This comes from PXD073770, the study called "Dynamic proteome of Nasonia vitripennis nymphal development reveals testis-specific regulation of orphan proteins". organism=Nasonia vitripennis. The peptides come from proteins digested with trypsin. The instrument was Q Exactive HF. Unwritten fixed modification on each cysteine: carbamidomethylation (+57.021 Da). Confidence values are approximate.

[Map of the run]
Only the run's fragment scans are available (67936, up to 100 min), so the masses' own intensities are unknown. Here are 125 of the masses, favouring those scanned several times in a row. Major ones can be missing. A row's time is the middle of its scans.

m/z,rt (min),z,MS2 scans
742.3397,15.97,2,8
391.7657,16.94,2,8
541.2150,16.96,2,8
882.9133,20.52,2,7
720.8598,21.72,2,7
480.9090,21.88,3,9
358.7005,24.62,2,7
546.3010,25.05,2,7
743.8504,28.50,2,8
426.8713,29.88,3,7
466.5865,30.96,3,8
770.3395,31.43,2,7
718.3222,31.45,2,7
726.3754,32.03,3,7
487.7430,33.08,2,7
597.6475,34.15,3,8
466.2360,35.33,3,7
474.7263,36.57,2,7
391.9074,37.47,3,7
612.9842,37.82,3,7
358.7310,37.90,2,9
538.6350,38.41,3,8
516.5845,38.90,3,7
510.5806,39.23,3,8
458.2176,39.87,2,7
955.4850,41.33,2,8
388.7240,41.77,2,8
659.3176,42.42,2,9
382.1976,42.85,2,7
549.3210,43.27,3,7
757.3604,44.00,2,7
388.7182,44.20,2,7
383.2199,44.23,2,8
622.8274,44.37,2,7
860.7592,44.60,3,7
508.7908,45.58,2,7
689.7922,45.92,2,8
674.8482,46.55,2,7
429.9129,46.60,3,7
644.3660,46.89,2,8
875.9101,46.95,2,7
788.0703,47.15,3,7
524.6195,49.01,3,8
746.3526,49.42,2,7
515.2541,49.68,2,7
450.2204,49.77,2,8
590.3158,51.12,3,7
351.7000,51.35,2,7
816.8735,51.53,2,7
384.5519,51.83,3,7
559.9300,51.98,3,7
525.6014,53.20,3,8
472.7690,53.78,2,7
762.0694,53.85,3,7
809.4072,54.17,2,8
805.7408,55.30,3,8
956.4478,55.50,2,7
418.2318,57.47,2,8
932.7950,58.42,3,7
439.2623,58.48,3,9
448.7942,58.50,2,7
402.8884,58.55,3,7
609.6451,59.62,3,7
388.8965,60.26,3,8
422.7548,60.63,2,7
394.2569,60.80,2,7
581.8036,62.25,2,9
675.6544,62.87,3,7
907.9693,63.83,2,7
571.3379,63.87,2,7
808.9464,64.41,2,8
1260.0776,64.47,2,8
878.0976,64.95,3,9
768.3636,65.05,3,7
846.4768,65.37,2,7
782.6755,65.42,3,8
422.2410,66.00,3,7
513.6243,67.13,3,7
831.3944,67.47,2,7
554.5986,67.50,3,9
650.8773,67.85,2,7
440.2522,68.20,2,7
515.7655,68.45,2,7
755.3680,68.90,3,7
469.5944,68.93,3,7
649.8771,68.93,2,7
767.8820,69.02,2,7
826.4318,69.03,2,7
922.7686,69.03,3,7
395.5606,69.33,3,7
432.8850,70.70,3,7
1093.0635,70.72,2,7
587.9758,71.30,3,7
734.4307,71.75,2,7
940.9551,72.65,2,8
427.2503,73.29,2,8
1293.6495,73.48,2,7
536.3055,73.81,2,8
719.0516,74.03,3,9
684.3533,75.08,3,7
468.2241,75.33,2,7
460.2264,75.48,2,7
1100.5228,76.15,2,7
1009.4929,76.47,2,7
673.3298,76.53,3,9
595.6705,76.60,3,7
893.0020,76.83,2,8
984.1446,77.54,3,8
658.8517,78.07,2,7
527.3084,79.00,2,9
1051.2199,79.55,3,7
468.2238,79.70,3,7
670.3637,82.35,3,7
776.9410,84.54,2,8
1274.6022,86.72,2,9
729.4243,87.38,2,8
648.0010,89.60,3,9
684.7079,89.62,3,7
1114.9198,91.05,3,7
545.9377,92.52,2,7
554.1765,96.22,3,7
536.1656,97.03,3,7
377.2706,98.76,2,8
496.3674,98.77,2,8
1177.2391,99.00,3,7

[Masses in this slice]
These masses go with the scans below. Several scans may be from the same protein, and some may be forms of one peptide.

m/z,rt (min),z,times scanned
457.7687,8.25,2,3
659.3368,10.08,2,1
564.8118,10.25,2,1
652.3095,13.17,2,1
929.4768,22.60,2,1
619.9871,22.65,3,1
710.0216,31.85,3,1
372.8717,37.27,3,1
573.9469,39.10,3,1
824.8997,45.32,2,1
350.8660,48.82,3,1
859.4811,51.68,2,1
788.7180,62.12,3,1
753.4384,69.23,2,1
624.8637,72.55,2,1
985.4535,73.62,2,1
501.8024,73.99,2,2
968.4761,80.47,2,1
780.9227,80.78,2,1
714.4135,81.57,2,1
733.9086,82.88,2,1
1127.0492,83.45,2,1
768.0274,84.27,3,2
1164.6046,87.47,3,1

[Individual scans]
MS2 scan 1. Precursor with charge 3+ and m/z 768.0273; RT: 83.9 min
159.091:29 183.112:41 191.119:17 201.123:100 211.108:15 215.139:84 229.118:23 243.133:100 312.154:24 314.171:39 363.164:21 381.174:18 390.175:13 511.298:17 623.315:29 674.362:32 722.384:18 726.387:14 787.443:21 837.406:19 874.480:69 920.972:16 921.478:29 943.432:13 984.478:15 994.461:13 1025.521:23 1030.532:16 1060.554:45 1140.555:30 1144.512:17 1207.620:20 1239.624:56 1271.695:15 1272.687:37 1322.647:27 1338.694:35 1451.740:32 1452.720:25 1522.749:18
Best hit: EVTSFDTAEDFWSLYNHIK [99%]
From: eIF-4F 25 kDa subunit (A0A7M7PZS1)
Peaks accounted for:
a2 201.123
y7 874.480
y8 1060.554
y5 674.362
immonium W 159.091
y10 1322.647
b3-18 312.154
b2 229.118
y6 787.443
y9 1207.620
y4 511.298
b2-18 211.108
y15^2 943.432

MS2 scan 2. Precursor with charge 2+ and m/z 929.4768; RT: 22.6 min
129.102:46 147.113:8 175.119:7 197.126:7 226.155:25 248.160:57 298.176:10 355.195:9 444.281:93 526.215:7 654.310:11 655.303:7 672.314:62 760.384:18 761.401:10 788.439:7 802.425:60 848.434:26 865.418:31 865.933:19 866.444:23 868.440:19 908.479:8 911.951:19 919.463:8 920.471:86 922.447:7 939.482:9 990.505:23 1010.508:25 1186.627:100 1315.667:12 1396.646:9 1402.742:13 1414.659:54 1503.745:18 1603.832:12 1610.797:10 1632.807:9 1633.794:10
Best hit: KPETSEPVAASTSEPVTK [99%]
From: Uncharacterized protein (100123908, A0A7M7QZR4)
Peaks accounted for:
y12 1186.627
y4 444.281
precursor-18^2 920.471
b6 672.314
y2 248.160
b14 1414.659
y1-18 129.102
y17^2 865.418
y8 848.434
b10 1010.508
b2 226.155
y10 990.505
b8 868.440
y15 1503.745
y13 1315.667
b6-18 654.310
int PVT 298.176
b16 1610.797
y7 761.401
b14-18 1396.646
b3 355.195
y16 1632.807
b9 939.482
y1 147.113
y9 919.463
b6-17 655.303
int PV 197.126
b9-17 922.447

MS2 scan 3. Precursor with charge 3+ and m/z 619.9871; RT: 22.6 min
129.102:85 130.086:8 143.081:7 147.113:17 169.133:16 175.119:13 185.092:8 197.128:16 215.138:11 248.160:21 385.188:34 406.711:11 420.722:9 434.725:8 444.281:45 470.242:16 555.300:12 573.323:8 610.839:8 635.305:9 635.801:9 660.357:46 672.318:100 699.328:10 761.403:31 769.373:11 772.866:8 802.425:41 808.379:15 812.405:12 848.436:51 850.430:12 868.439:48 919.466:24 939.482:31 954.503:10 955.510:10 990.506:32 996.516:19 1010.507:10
The same neutral mass as scan 2, in a different charge state and at about the same time. Shared peaks include scan 2's b10, y1, y2, y4, y7, y8, y9 and y10.
Best hit: KPETSEPVAASTSEPVTK [99%]
From: Uncharacterized protein (100123908, A0A7M7QZR4)
Peaks accounted for:
b6 672.318
y1-18 129.102
y8 848.436
b8 868.439
y6 660.357
y4 444.281
b7^2 385.188
y10 990.506
y7 761.403
b9 939.482
y9 919.466
y2 248.160
y1 147.113
int PV-28 169.133
int PV 197.128
b9^2 470.242
y16-17^2 808.379
b8-18 850.430
b7 769.373
b10 1010.507
b14-17^2 699.328
b8^2 434.725
y1-17 130.086
y5 573.323
int AA 143.081

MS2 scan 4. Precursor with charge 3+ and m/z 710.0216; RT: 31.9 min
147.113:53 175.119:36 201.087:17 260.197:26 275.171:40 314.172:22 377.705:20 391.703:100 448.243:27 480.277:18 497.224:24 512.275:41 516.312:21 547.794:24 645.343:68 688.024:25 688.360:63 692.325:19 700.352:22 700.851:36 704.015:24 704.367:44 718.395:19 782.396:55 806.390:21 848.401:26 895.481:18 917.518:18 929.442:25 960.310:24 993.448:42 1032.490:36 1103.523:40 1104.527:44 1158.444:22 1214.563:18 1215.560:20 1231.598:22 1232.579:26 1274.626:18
Best hit: no confident match

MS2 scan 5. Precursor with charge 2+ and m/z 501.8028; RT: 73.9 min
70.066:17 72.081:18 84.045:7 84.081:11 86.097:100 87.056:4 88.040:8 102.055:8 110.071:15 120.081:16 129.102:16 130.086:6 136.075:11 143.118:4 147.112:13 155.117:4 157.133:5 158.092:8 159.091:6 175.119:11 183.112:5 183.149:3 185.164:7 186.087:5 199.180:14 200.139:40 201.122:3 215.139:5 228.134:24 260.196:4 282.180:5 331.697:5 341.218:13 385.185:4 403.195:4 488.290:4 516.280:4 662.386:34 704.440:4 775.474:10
Best hit: NLLPGFTLK [99%]
From: G-protein coupled receptors family 3 profile domain-containing protein (A0A7M7TCJ9)
Peaks accounted for:
immonium L/I 86.097
a2 200.139
y6 662.386
b2 228.134
immonium P 70.066
y1-18 129.102
immonium F 120.081
b3 341.218
y1 147.112
immonium K-17 84.081
y7 775.474
y1-17 130.086
int TL 215.139
y6^2 331.697
y2 260.196
int PGFTL 516.280
a1 87.056
int PGFT 403.195

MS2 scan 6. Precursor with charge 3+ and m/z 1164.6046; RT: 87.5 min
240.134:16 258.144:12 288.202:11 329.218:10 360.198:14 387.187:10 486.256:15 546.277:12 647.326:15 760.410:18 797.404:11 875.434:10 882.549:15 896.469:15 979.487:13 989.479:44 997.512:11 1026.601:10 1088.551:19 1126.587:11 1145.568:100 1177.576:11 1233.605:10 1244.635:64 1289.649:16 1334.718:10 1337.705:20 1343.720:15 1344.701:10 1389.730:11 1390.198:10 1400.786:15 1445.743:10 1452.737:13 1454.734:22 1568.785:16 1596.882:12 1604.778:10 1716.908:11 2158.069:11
Best hit: VSAVEVETVILGHPDIIDCTVVGVNDLTWGQR [98%]
From: Uncharacterized protein (100123908, A0A7M7QZR4)
Peaks accounted for:
y10 1145.568
y11 1244.635
y8 989.479
y9 1088.551
y6 760.410
b3-18 240.134
y23^2 1289.649
y5 647.326
b5 486.256
b9-18 896.469
y3 360.198
y4 546.277
b3 258.144
b8-18 797.404
y19 2158.069
y7 875.434
y14 1604.778
b13 1334.718
int SAVE 387.187

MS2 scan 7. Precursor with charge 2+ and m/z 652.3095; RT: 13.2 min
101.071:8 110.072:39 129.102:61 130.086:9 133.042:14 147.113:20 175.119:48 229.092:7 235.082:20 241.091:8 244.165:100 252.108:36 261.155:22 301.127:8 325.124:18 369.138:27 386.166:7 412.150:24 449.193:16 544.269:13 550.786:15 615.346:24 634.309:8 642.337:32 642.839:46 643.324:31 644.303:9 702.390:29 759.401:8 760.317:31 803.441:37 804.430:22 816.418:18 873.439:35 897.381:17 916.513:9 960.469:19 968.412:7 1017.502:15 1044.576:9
Best hit: GGGGGGSGGGSGGGSIPK selected as M+1 [99%]
From: G-protein coupled receptors family 3 profile domain-containing protein (A0A7M7TCJ9)
Peaks accounted for:
y2 244.165
y1-18 129.102
y11 873.439
y7 615.346
b7-18 412.150
y1 147.113
y12 960.469
b6-18 325.124
y10 816.418
y13 1017.502
y1-17 130.086
y9 759.401
b4 229.092

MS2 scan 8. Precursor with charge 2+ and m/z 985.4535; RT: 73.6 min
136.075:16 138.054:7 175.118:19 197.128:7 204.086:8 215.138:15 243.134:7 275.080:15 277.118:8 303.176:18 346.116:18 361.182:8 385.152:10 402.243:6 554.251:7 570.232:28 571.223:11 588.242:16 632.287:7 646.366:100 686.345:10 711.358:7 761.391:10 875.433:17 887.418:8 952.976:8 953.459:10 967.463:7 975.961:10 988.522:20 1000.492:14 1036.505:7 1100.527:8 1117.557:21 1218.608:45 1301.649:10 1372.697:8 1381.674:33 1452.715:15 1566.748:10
Best hit: YGM[Oxidation]TEAGMILSNPLDGER [90%]
From: Uncharacterized protein (100123908, A0A7M7QZR4)
Peaks accounted for:
y1 175.118
immonium Y 136.075
y6 686.345
y12 1301.649
y8 887.418
y13 1372.697
y3 361.182
Probably co-isolated: EICNAYTELNDPFVQR (2+), giving b2 243.134, y2 303.176, y3 402.243, b5 588.242, y5 646.366, y6 761.391, y7 875.433, y8 988.522, y9 1117.557, y10 1218.608, y11 1381.674, y12 1452.715, y13 1566.748

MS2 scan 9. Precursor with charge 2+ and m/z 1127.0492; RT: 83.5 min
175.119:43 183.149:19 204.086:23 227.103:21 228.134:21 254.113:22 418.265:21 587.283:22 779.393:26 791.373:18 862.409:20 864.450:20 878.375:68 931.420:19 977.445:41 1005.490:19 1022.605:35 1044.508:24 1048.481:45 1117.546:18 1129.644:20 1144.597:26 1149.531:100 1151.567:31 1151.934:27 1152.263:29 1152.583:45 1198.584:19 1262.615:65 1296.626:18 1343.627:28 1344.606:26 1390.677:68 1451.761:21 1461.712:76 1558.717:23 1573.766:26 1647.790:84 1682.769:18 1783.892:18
Best hit: FSPSSVWAQITAVNMQNSER selected as M+1 [90%]
From: Uncharacterized protein (100123908, A0A7M7QZR4)
Peaks accounted for:
y10 1149.531
y14 1647.790
y13 1461.712
y7 878.375
y12 1390.677
y11 1262.615
y9 1048.481
y1 175.119
y8 977.445
b6-18 587.283
b8 862.409
b7 791.373
precursor-18^2 1117.546

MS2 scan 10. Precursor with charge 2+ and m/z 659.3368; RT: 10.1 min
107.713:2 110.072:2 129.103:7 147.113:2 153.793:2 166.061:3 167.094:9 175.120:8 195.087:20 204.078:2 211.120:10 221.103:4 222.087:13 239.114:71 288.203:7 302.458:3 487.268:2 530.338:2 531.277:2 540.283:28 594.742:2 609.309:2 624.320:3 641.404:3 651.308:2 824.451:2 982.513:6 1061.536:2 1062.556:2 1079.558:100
Best hit: THPSATVHNPTR [99%]
From: G-protein coupled receptors family 3 profile domain-containing protein (A0A7M7TCJ9)
Peaks accounted for:
y10 1079.558
b2 239.114
y10^2 540.283
a2 211.120
y1 175.120
y9 982.513
b2-18 221.103
y5 624.320
y4 487.268
y7 824.451
y10-18^2 531.277
y10-18 1061.536
immonium H 110.072

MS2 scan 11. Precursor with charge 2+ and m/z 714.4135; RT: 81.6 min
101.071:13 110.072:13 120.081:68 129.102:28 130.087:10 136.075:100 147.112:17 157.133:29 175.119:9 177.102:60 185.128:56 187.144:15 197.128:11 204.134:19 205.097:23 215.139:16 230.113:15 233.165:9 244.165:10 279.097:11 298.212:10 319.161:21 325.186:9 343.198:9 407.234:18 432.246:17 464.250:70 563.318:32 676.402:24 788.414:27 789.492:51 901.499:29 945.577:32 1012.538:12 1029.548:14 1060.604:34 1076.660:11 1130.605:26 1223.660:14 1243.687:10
Best hit: IALTQIEQVIDGK [90%]
From: G-protein coupled receptors family 3 profile domain-containing protein (A0A7M7TCJ9)
Peaks accounted for:
b2 185.128
y8 901.499
a2 157.133
y1-18 129.102
y7 788.414
y10 1130.605
y3 319.161
y2 204.134
y1 147.112
y4 432.246
y9 1029.548
immonium Q 101.071
y9-17 1012.538
b3 298.212
y11 1243.687
y1-17 130.087
int LTQ 343.198
int LTQ-18 325.186

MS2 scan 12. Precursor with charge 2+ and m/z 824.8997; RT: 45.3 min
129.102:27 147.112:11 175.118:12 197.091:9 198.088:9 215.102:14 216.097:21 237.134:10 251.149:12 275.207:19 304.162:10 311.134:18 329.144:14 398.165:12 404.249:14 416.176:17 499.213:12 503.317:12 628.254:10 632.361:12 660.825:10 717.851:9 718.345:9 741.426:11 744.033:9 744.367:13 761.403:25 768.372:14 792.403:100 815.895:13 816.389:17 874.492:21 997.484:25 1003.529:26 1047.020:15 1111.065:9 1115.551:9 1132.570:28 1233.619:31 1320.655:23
Best hit: [Acetyl]-ATNSTEEIEEVEKK [99%]
From: eIF-4F 25 kDa subunit (A0A7M7PZS1)
Peaks accounted for:
y10 1233.619
y9 1132.570
y1-18 129.102
y8 1003.529
y6 761.403
y11 1320.655
y7 874.492
int TN 216.097
y2 275.207
b3-18 311.134
b4 416.176
precursor-17^2 816.389
b2 215.102
y3 404.249
y13^2 768.372
b3 329.144
precursor-18^2 815.895
y4 503.317
y5 632.361
b5-18 499.213
b4-18 398.165
y1 147.112
y11^2 660.825
b6-18 628.254
b2-18 197.091
y9-17 1115.551
int TN-18 198.088
y12^2 717.851

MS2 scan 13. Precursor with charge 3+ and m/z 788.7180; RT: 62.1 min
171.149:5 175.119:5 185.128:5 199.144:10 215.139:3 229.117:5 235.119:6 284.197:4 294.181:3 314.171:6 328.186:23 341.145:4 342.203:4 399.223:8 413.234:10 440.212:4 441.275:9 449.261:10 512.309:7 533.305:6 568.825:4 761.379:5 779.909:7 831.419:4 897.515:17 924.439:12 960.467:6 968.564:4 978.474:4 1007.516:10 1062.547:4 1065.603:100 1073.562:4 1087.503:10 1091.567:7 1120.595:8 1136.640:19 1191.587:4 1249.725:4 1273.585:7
Best hit: HPLQNTWTLWYYEQDKNK [90%]
From: eIF-4F 25 kDa subunit (A0A7M7PZS1)
Peaks accounted for:
y7 924.439
y8 1087.503
b9 1091.567
y9 1273.585
b8-18 960.467
b2 235.119
y6 761.379
b9-18 1073.562
b8 978.474
Probably co-isolated: VVEIAPAPTLNPTVR (2+), giving y1 175.119, b2 199.144, b3 328.186, b5 512.309, y8 897.515, y10 1065.603, y11 1136.640, y12 1249.725

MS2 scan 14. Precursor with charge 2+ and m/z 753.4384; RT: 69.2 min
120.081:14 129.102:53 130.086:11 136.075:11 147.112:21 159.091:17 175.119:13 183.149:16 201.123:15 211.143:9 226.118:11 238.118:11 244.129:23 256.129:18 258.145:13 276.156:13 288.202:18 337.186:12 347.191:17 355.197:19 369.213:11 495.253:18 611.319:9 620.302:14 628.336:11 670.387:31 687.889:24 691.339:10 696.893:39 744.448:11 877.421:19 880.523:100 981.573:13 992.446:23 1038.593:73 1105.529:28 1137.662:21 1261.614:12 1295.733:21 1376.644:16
Best hit: IPGTVGTPLPGVEIR [99%]
From: Uncharacterized protein (100123908, A0A7M7QZR4)
Peaks accounted for:
y8 880.523
y10 1038.593
y14^2 696.893
y6 670.387
y14-18^2 687.889
y11 1137.662
y13 1295.733
int PGTV 355.197
int PGT 256.129
y2 288.202
a2 183.149
int TV 201.123
int GTV 258.145
y9 981.573
y1 175.119
int PGT-18 238.118
b4 369.213
b2 211.143
Probably co-isolated: KDGVIDWASWAEK (2+), giving y1 147.112, b2 244.129, y2 276.156, y3 347.191, y5 620.302, y6 691.339, y7 877.421, y8 992.446, y9 1105.529, y11 1261.614, y12 1376.644

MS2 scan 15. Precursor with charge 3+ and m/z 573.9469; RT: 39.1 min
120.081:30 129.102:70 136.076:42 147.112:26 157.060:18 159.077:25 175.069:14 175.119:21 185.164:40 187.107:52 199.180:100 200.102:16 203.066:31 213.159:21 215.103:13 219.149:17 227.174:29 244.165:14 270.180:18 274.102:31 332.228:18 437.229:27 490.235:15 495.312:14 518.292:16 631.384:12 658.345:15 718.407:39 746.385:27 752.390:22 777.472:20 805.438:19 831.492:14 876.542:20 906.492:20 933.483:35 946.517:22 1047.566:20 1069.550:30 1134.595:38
Best hit: SDAMFVYTSGTTSKPK [99%]
From: Uncharacterized protein (100123908, A0A7M7QZR4)
Peaks accounted for:
y1-18 129.102
immonium Y 136.076
y7 718.407
b2 203.066
b3 274.102
y10 1069.550
immonium F 120.081
y1 147.112
y9 906.492
y8 805.438
y12^2 658.345
a2 175.069
y2 244.165
Probably co-isolated: IIASAQSTDISLADGKK (3+), giving b2 227.174, y3 332.228, y5 518.292, y8 831.492, y9 946.517, y10 1047.566, y11 1134.595

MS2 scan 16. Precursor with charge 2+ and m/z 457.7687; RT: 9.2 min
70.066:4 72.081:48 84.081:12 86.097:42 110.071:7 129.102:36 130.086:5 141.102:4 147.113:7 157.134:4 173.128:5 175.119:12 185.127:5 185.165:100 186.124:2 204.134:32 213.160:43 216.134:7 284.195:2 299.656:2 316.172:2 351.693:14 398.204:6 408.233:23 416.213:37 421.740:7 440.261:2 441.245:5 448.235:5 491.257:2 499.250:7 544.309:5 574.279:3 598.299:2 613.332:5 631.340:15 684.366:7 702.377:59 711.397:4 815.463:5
Best hit: VLASKPDGK [99%]
From: Uncharacterized protein (100123908, A0A7M7QZR4)
Peaks accounted for:
a2 185.165
y7 702.377
immonium V 72.081
b2 213.160
immonium L/I 86.097
y4 416.213
y1-18 129.102
y2 204.134
y8^2 408.233
y6 631.340
y7^2 351.693
immonium K-17 84.081
y1 147.113
y7-18 684.366
int SK 216.134
y4-18 398.204
y5 544.309
y8 815.463
y1-17 130.086
int LA 185.127
y6-18 613.332
b7 711.397
int LA-28 157.134
immonium P 70.066
b3 284.195
y2-18 186.124
y6^2 316.172

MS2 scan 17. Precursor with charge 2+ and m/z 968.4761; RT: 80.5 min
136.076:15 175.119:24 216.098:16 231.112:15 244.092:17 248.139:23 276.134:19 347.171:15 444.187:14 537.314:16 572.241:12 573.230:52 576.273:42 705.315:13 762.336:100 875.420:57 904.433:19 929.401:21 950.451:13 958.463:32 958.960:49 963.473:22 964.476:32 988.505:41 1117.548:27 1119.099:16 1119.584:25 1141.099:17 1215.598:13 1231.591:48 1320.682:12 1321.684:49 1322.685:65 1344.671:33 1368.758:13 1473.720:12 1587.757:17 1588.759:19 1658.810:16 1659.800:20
Best hit: QFANELNELLGEGSQER selected as M+2 [99%]
From: Uncharacterized protein (100123908, A0A7M7QZR4)
Peaks accounted for:
y7 762.336
y8 875.420
b5-17 573.230
precursor-17^2 958.960
y11 1231.591
y5 576.273
y9 988.505
y12 1344.671
precursor-18^2 958.463
y10 1117.548
y1 175.119
a2 248.139
b8-17 929.401
y15 13C 1659.800
y14 13C 1588.759
b2 276.134
int NE 244.092
y14 1587.757
int SQ 216.098
y15 1658.810
b3 347.171
b4-17 444.187
y6 705.315
y13 1473.720
b5-18 572.241

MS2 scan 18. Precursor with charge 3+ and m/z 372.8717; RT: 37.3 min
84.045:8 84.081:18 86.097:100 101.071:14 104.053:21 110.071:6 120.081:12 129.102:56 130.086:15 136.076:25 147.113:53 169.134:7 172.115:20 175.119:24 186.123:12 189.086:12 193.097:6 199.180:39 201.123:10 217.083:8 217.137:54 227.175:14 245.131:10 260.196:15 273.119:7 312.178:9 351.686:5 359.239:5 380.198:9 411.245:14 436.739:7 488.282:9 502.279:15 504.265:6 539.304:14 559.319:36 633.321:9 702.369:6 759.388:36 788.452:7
Best hit: MIIGYQVHR [99%]
From: eIF-4F 25 kDa subunit (A0A7M7PZS1)
Peaks accounted for:
immonium L/I 86.097
a2 217.137
int II-28 199.180
y6 759.388
immonium Y 136.076
y1 175.119
immonium M 104.053
int II 227.175
y3 411.245
immonium Q 101.071
y4 539.304
b2 245.131
y6^2 380.198
y2 312.178
immonium Q-17 84.045
y7^2 436.739
y5 702.369
immonium H 110.071
y5^2 351.686

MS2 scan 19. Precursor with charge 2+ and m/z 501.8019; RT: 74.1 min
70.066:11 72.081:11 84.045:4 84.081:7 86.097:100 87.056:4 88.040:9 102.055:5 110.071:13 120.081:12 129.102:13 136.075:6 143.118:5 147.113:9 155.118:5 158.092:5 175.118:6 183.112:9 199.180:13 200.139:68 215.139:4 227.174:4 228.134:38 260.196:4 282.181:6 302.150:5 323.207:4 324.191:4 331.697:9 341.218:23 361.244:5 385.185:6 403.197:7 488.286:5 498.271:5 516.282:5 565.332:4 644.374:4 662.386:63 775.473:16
The same precursor as scan 5 and at about the same time. The peaks in common include that scan's b2, b3, y1, y2, y6, y6^2 and y7.
Best hit: NLLPGFTLK [99%]
From: G-protein coupled receptors family 3 profile domain-containing protein (A0A7M7TCJ9)
Peaks accounted for:
immonium L/I 86.097
a2 200.139
y6 662.386
b2 228.134
b3 341.218
y7 775.473
y1-18 129.102
int LL-28 199.180
immonium F 120.081
immonium P 70.066
y6^2 331.697
y1 147.113
immonium K-17 84.081
int PGFT 403.197
int PGFTL 516.282
y3 361.244
int PGF 302.150
b3-18 323.207
y6-18 644.374
int TL 215.139
b3-17 324.191
y2 260.196
int LL 227.174
y5 565.332
a1 87.056

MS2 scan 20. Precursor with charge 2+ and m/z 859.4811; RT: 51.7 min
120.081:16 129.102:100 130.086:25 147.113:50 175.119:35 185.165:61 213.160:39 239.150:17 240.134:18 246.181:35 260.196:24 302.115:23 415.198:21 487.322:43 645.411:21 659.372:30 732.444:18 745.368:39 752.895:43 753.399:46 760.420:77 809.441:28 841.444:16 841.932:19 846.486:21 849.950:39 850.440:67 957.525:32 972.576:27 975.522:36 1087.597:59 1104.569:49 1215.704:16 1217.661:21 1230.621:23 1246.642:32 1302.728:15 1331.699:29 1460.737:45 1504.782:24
Best hit: VLSDSKDLVTGDLQVK selected as M+1 [99%]
From: Uncharacterized protein (100123908, A0A7M7QZR4)
Peaks accounted for:
y1-18 129.102
y7 760.420
a2 185.165
y10 1087.597
y1 147.113
y14^2 13C 753.399
y14^2 752.895
y4 487.322
b2 213.160
b7 745.368
y2 246.181
b9 957.525
y6 659.372
y15^2 809.441
y9 972.576
y1-17 130.086
y14 1504.782
b12 1230.621
y11 1215.704
y12 1302.728

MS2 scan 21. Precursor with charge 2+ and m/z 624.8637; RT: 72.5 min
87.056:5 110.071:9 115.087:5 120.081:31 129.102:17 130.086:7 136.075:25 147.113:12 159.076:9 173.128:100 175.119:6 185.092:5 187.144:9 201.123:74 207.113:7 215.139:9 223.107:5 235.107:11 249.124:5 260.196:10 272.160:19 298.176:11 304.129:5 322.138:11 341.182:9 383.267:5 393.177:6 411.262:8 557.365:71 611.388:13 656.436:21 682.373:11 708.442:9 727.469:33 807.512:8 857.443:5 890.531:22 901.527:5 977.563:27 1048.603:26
Best hit: SLASYAVPSILK [99%]
From: Uncharacterized protein (100123908, A0A7M7QZR4)
Peaks accounted for:
a2 173.128
b2 201.123
y5 557.365
y7 727.469
y9 977.563
y10 1048.603
immonium Y 136.075
y8 890.531
y6 656.436
b3 272.160
y1-18 129.102
y1 147.113
int YA 235.107
int ASY 322.138
int PSI 298.176
y2 260.196
int AS 159.076
b4-18 341.182
int PSIL 411.262
int YA-28 207.113
y1-17 130.086
int ASYA 393.177
int ASY-18 304.129
int PS 185.092
Probably co-isolated: ILRLDPVTGNITSAYLK (3+), giving b5 611.388, y6 682.373, b6 708.442, b7 807.512

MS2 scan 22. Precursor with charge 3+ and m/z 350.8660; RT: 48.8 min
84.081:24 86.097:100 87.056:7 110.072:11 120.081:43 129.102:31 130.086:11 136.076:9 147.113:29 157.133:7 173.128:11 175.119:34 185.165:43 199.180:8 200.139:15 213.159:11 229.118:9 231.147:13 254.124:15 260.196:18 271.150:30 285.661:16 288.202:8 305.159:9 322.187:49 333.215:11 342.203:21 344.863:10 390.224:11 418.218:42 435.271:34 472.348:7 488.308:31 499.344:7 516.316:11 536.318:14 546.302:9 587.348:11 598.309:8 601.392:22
Best hit: NRFPTLFR [99%]
From: G-protein coupled receptors family 3 profile domain-containing protein (A0A7M7TCJ9)
Peaks accounted for:
immonium L/I 86.097
y2 322.187
immonium F 120.081
b3 418.218
y3 435.271
y1 175.119
b2 271.150
b2-17 254.124
y4 536.318
a3 390.224
precursor-18^3 344.863
y2-17 305.159
b5-18 598.309
a1 87.056

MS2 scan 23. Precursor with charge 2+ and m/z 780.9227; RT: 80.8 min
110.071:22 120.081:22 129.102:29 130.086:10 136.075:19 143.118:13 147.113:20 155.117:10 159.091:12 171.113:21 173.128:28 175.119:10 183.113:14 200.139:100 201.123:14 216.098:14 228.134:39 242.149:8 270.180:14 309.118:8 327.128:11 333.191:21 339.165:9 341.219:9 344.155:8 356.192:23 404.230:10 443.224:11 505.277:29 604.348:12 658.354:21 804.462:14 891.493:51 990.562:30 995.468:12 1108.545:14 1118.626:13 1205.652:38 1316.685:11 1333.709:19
Best hit: NIQSQVSSLVTAWK [99%]
From: Uncharacterized protein (100123908, A0A7M7QZR4)
Peaks accounted for:
a2 200.139
y8 891.493
b2 228.134
y11 1205.652
y9 990.562
y4 505.277
y1-18 129.102
int SL-28 173.128
b3 356.192
y12-18^2 658.354
y2 333.191
y1 147.113
y12 1333.709
y7 804.462
int SL 201.123
int QS 216.098
int SL-18 183.113
y10 1118.626
immonium W 159.091
y5 604.348
y12-17 1316.685
b4 443.224
y3 404.230
y1-17 130.086
b3-17 339.165
int QSQ 344.155
int IQ 242.149
Probably co-isolated: AVVALLDNYELDVK (2+), giving b2 171.113, b3 270.180, b4 341.219, y8 995.468, y9 1108.545

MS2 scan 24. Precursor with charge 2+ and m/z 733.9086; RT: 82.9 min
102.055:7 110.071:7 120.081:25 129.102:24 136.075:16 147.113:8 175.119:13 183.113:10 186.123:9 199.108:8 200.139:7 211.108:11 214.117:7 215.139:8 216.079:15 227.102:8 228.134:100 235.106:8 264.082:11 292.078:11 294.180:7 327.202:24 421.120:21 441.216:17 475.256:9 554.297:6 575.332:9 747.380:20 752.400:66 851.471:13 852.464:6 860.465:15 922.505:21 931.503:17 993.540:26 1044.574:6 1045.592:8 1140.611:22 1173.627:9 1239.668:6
Best hit: INVFAAVPTIYMK [99%]
From: Uncharacterized protein (100123908, A0A7M7QZR4)
Peaks accounted for:
b2 228.134
y6 752.400
y9 993.540
immonium F 120.081
b3 327.202
y1-18 129.102
y10 1140.611
y8 922.505
y3 441.216
immonium Y 136.075
y7 851.471
b2-17 211.108
int NV-28 186.123
int PTIY 475.256
y1 147.113
int PT 199.108
int TI 215.139
a2 200.139
int NV 214.117
y11 1239.668
y4 554.297
Probably co-isolated: CMELALGDVMGIR (2+), giving y1 175.119, b2 292.078, b3 421.120, y5 575.332, y7 747.380, y8 860.465, y9 931.503, y11 1173.627

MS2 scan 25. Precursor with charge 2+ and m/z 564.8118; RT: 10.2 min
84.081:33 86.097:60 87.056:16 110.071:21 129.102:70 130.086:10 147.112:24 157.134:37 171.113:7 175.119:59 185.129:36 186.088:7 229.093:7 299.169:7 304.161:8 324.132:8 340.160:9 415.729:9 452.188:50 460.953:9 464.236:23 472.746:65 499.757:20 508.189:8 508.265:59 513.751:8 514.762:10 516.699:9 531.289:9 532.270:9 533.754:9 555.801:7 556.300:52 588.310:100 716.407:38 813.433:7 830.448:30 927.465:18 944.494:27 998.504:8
Best hit: LANNKGNIER [99%]
From: Uncharacterized protein (100123908, A0A7M7QZR4)
Peaks accounted for:
y5 588.310
y8^2 472.746
immonium L/I 86.097
y9^2 508.265
y1 175.119
precursor-17^2 556.300
y6 716.407
a2 157.134
b2 185.129
immonium K-17 84.081
y7 830.448
y8 944.494
y8-17^2 464.236
y9-17^2 499.757
y8-17 927.465
immonium N 87.056
y4 531.289
y7^2 415.729
y9-17 998.504
y2 304.161
y7-17 813.433
int AN 186.088
int NN 229.093
b3 299.169
precursor-18^2 555.801

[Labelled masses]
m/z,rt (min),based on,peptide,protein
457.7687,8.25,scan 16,VLASKPDGK,Uncharacterized protein (A0A7M7QZR4)
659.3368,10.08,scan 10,THPSATVHNPTR,G-protein coupled receptors family 3 profile domain-containing protein (A0A7M7TCJ9)
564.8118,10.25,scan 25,LANNKGNIER,Uncharacterized protein (A0A7M7QZR4)
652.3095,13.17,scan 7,GGGGGGSGGGSGGGSIPK selected as M+1,G-protein coupled receptors family 3 profile domain-containing protein (A0A7M7TCJ9)
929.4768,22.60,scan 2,KPETSEPVAASTSEPVTK,Uncharacterized protein (A0A7M7QZR4)
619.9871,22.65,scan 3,KPETSEPVAASTSEPVTK,Uncharacterized protein (A0A7M7QZR4)
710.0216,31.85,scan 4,no label,-
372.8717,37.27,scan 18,MIIGYQVHR,eIF-4F 25 kDa subunit (A0A7M7PZS1)
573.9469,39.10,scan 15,SDAMFVYTSGTTSKPK,Uncharacterized protein (A0A7M7QZR4)
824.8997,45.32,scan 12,[Acetyl]-ATNSTEEIEEVEKK,eIF-4F 25 kDa subunit (A0A7M7PZS1)
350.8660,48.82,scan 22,NRFPTLFR,G-protein coupled receptors family 3 profile domain-containing protein (A0A7M7TCJ9)
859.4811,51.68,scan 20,VLSDSKDLVTGDLQVK selected as M+1,Uncharacterized protein (A0A7M7QZR4)
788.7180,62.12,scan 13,HPLQNTWTLWYYEQDKNK,eIF-4F 25 kDa subunit (A0A7M7PZS1)
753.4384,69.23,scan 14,IPGTVGTPLPGVEIR,Uncharacterized protein (A0A7M7QZR4)
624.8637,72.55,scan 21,SLASYAVPSILK,Uncharacterized protein (A0A7M7QZR4)
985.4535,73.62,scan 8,YGM[Oxidation]TEAGMILSNPLDGER,Uncharacterized protein (A0A7M7QZR4)
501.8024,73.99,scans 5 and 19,NLLPGFTLK,G-protein coupled receptors family 3 profile domain-containing protein (A0A7M7TCJ9)
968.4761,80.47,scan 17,QFANELNELLGEGSQER selected as M+2,Uncharacterized protein (A0A7M7QZR4)
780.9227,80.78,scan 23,NIQSQVSSLVTAWK,Uncharacterized protein (A0A7M7QZR4)
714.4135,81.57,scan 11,IALTQIEQVIDGK,G-protein coupled receptors family 3 profile domain-containing protein (A0A7M7TCJ9)
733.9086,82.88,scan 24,INVFAAVPTIYMK,Uncharacterized protein (A0A7M7QZR4)
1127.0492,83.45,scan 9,FSPSSVWAQITAVNMQNSER selected as M+1,Uncharacterized protein (A0A7M7QZR4)
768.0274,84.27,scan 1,EVTSFDTAEDFWSLYNHIK,eIF-4F 25 kDa subunit (A0A7M7PZS1)
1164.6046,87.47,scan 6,VSAVEVETVILGHPDIIDCTVVGVNDLTWGQR,Uncharacterized protein (A0A7M7QZR4)

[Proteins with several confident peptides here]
- Scans 1, 12, 13 and 18: 4 peptides of eIF-4F 25 kDa subunit (A0A7M7PZS1). These scans cover residues 2-15, 33-50, 58-76 and 189-197 of its 213 residues.
- Scans 2, 3, 6, 8, 9, 14, 15, 16, 17, 20, 21, 23, 24 and 25: 13 peptides of Uncharacterized protein (100123908, A0A7M7QZR4). These scans cover residues 82-98, 177-195, 213-228, 240-253, 292-324, 381-413, 441-456, 512-543, 568-579 and 615-632 of its 642 residues.
- Scans 5, 7, 10, 11, 19 and 22: 5 peptides of G-protein coupled receptors family 3 profile domain-containing protein (A0A7M7TCJ9). These scans cover residues 62-70, 136-155, 399-411 and 799-816 of its 848 residues.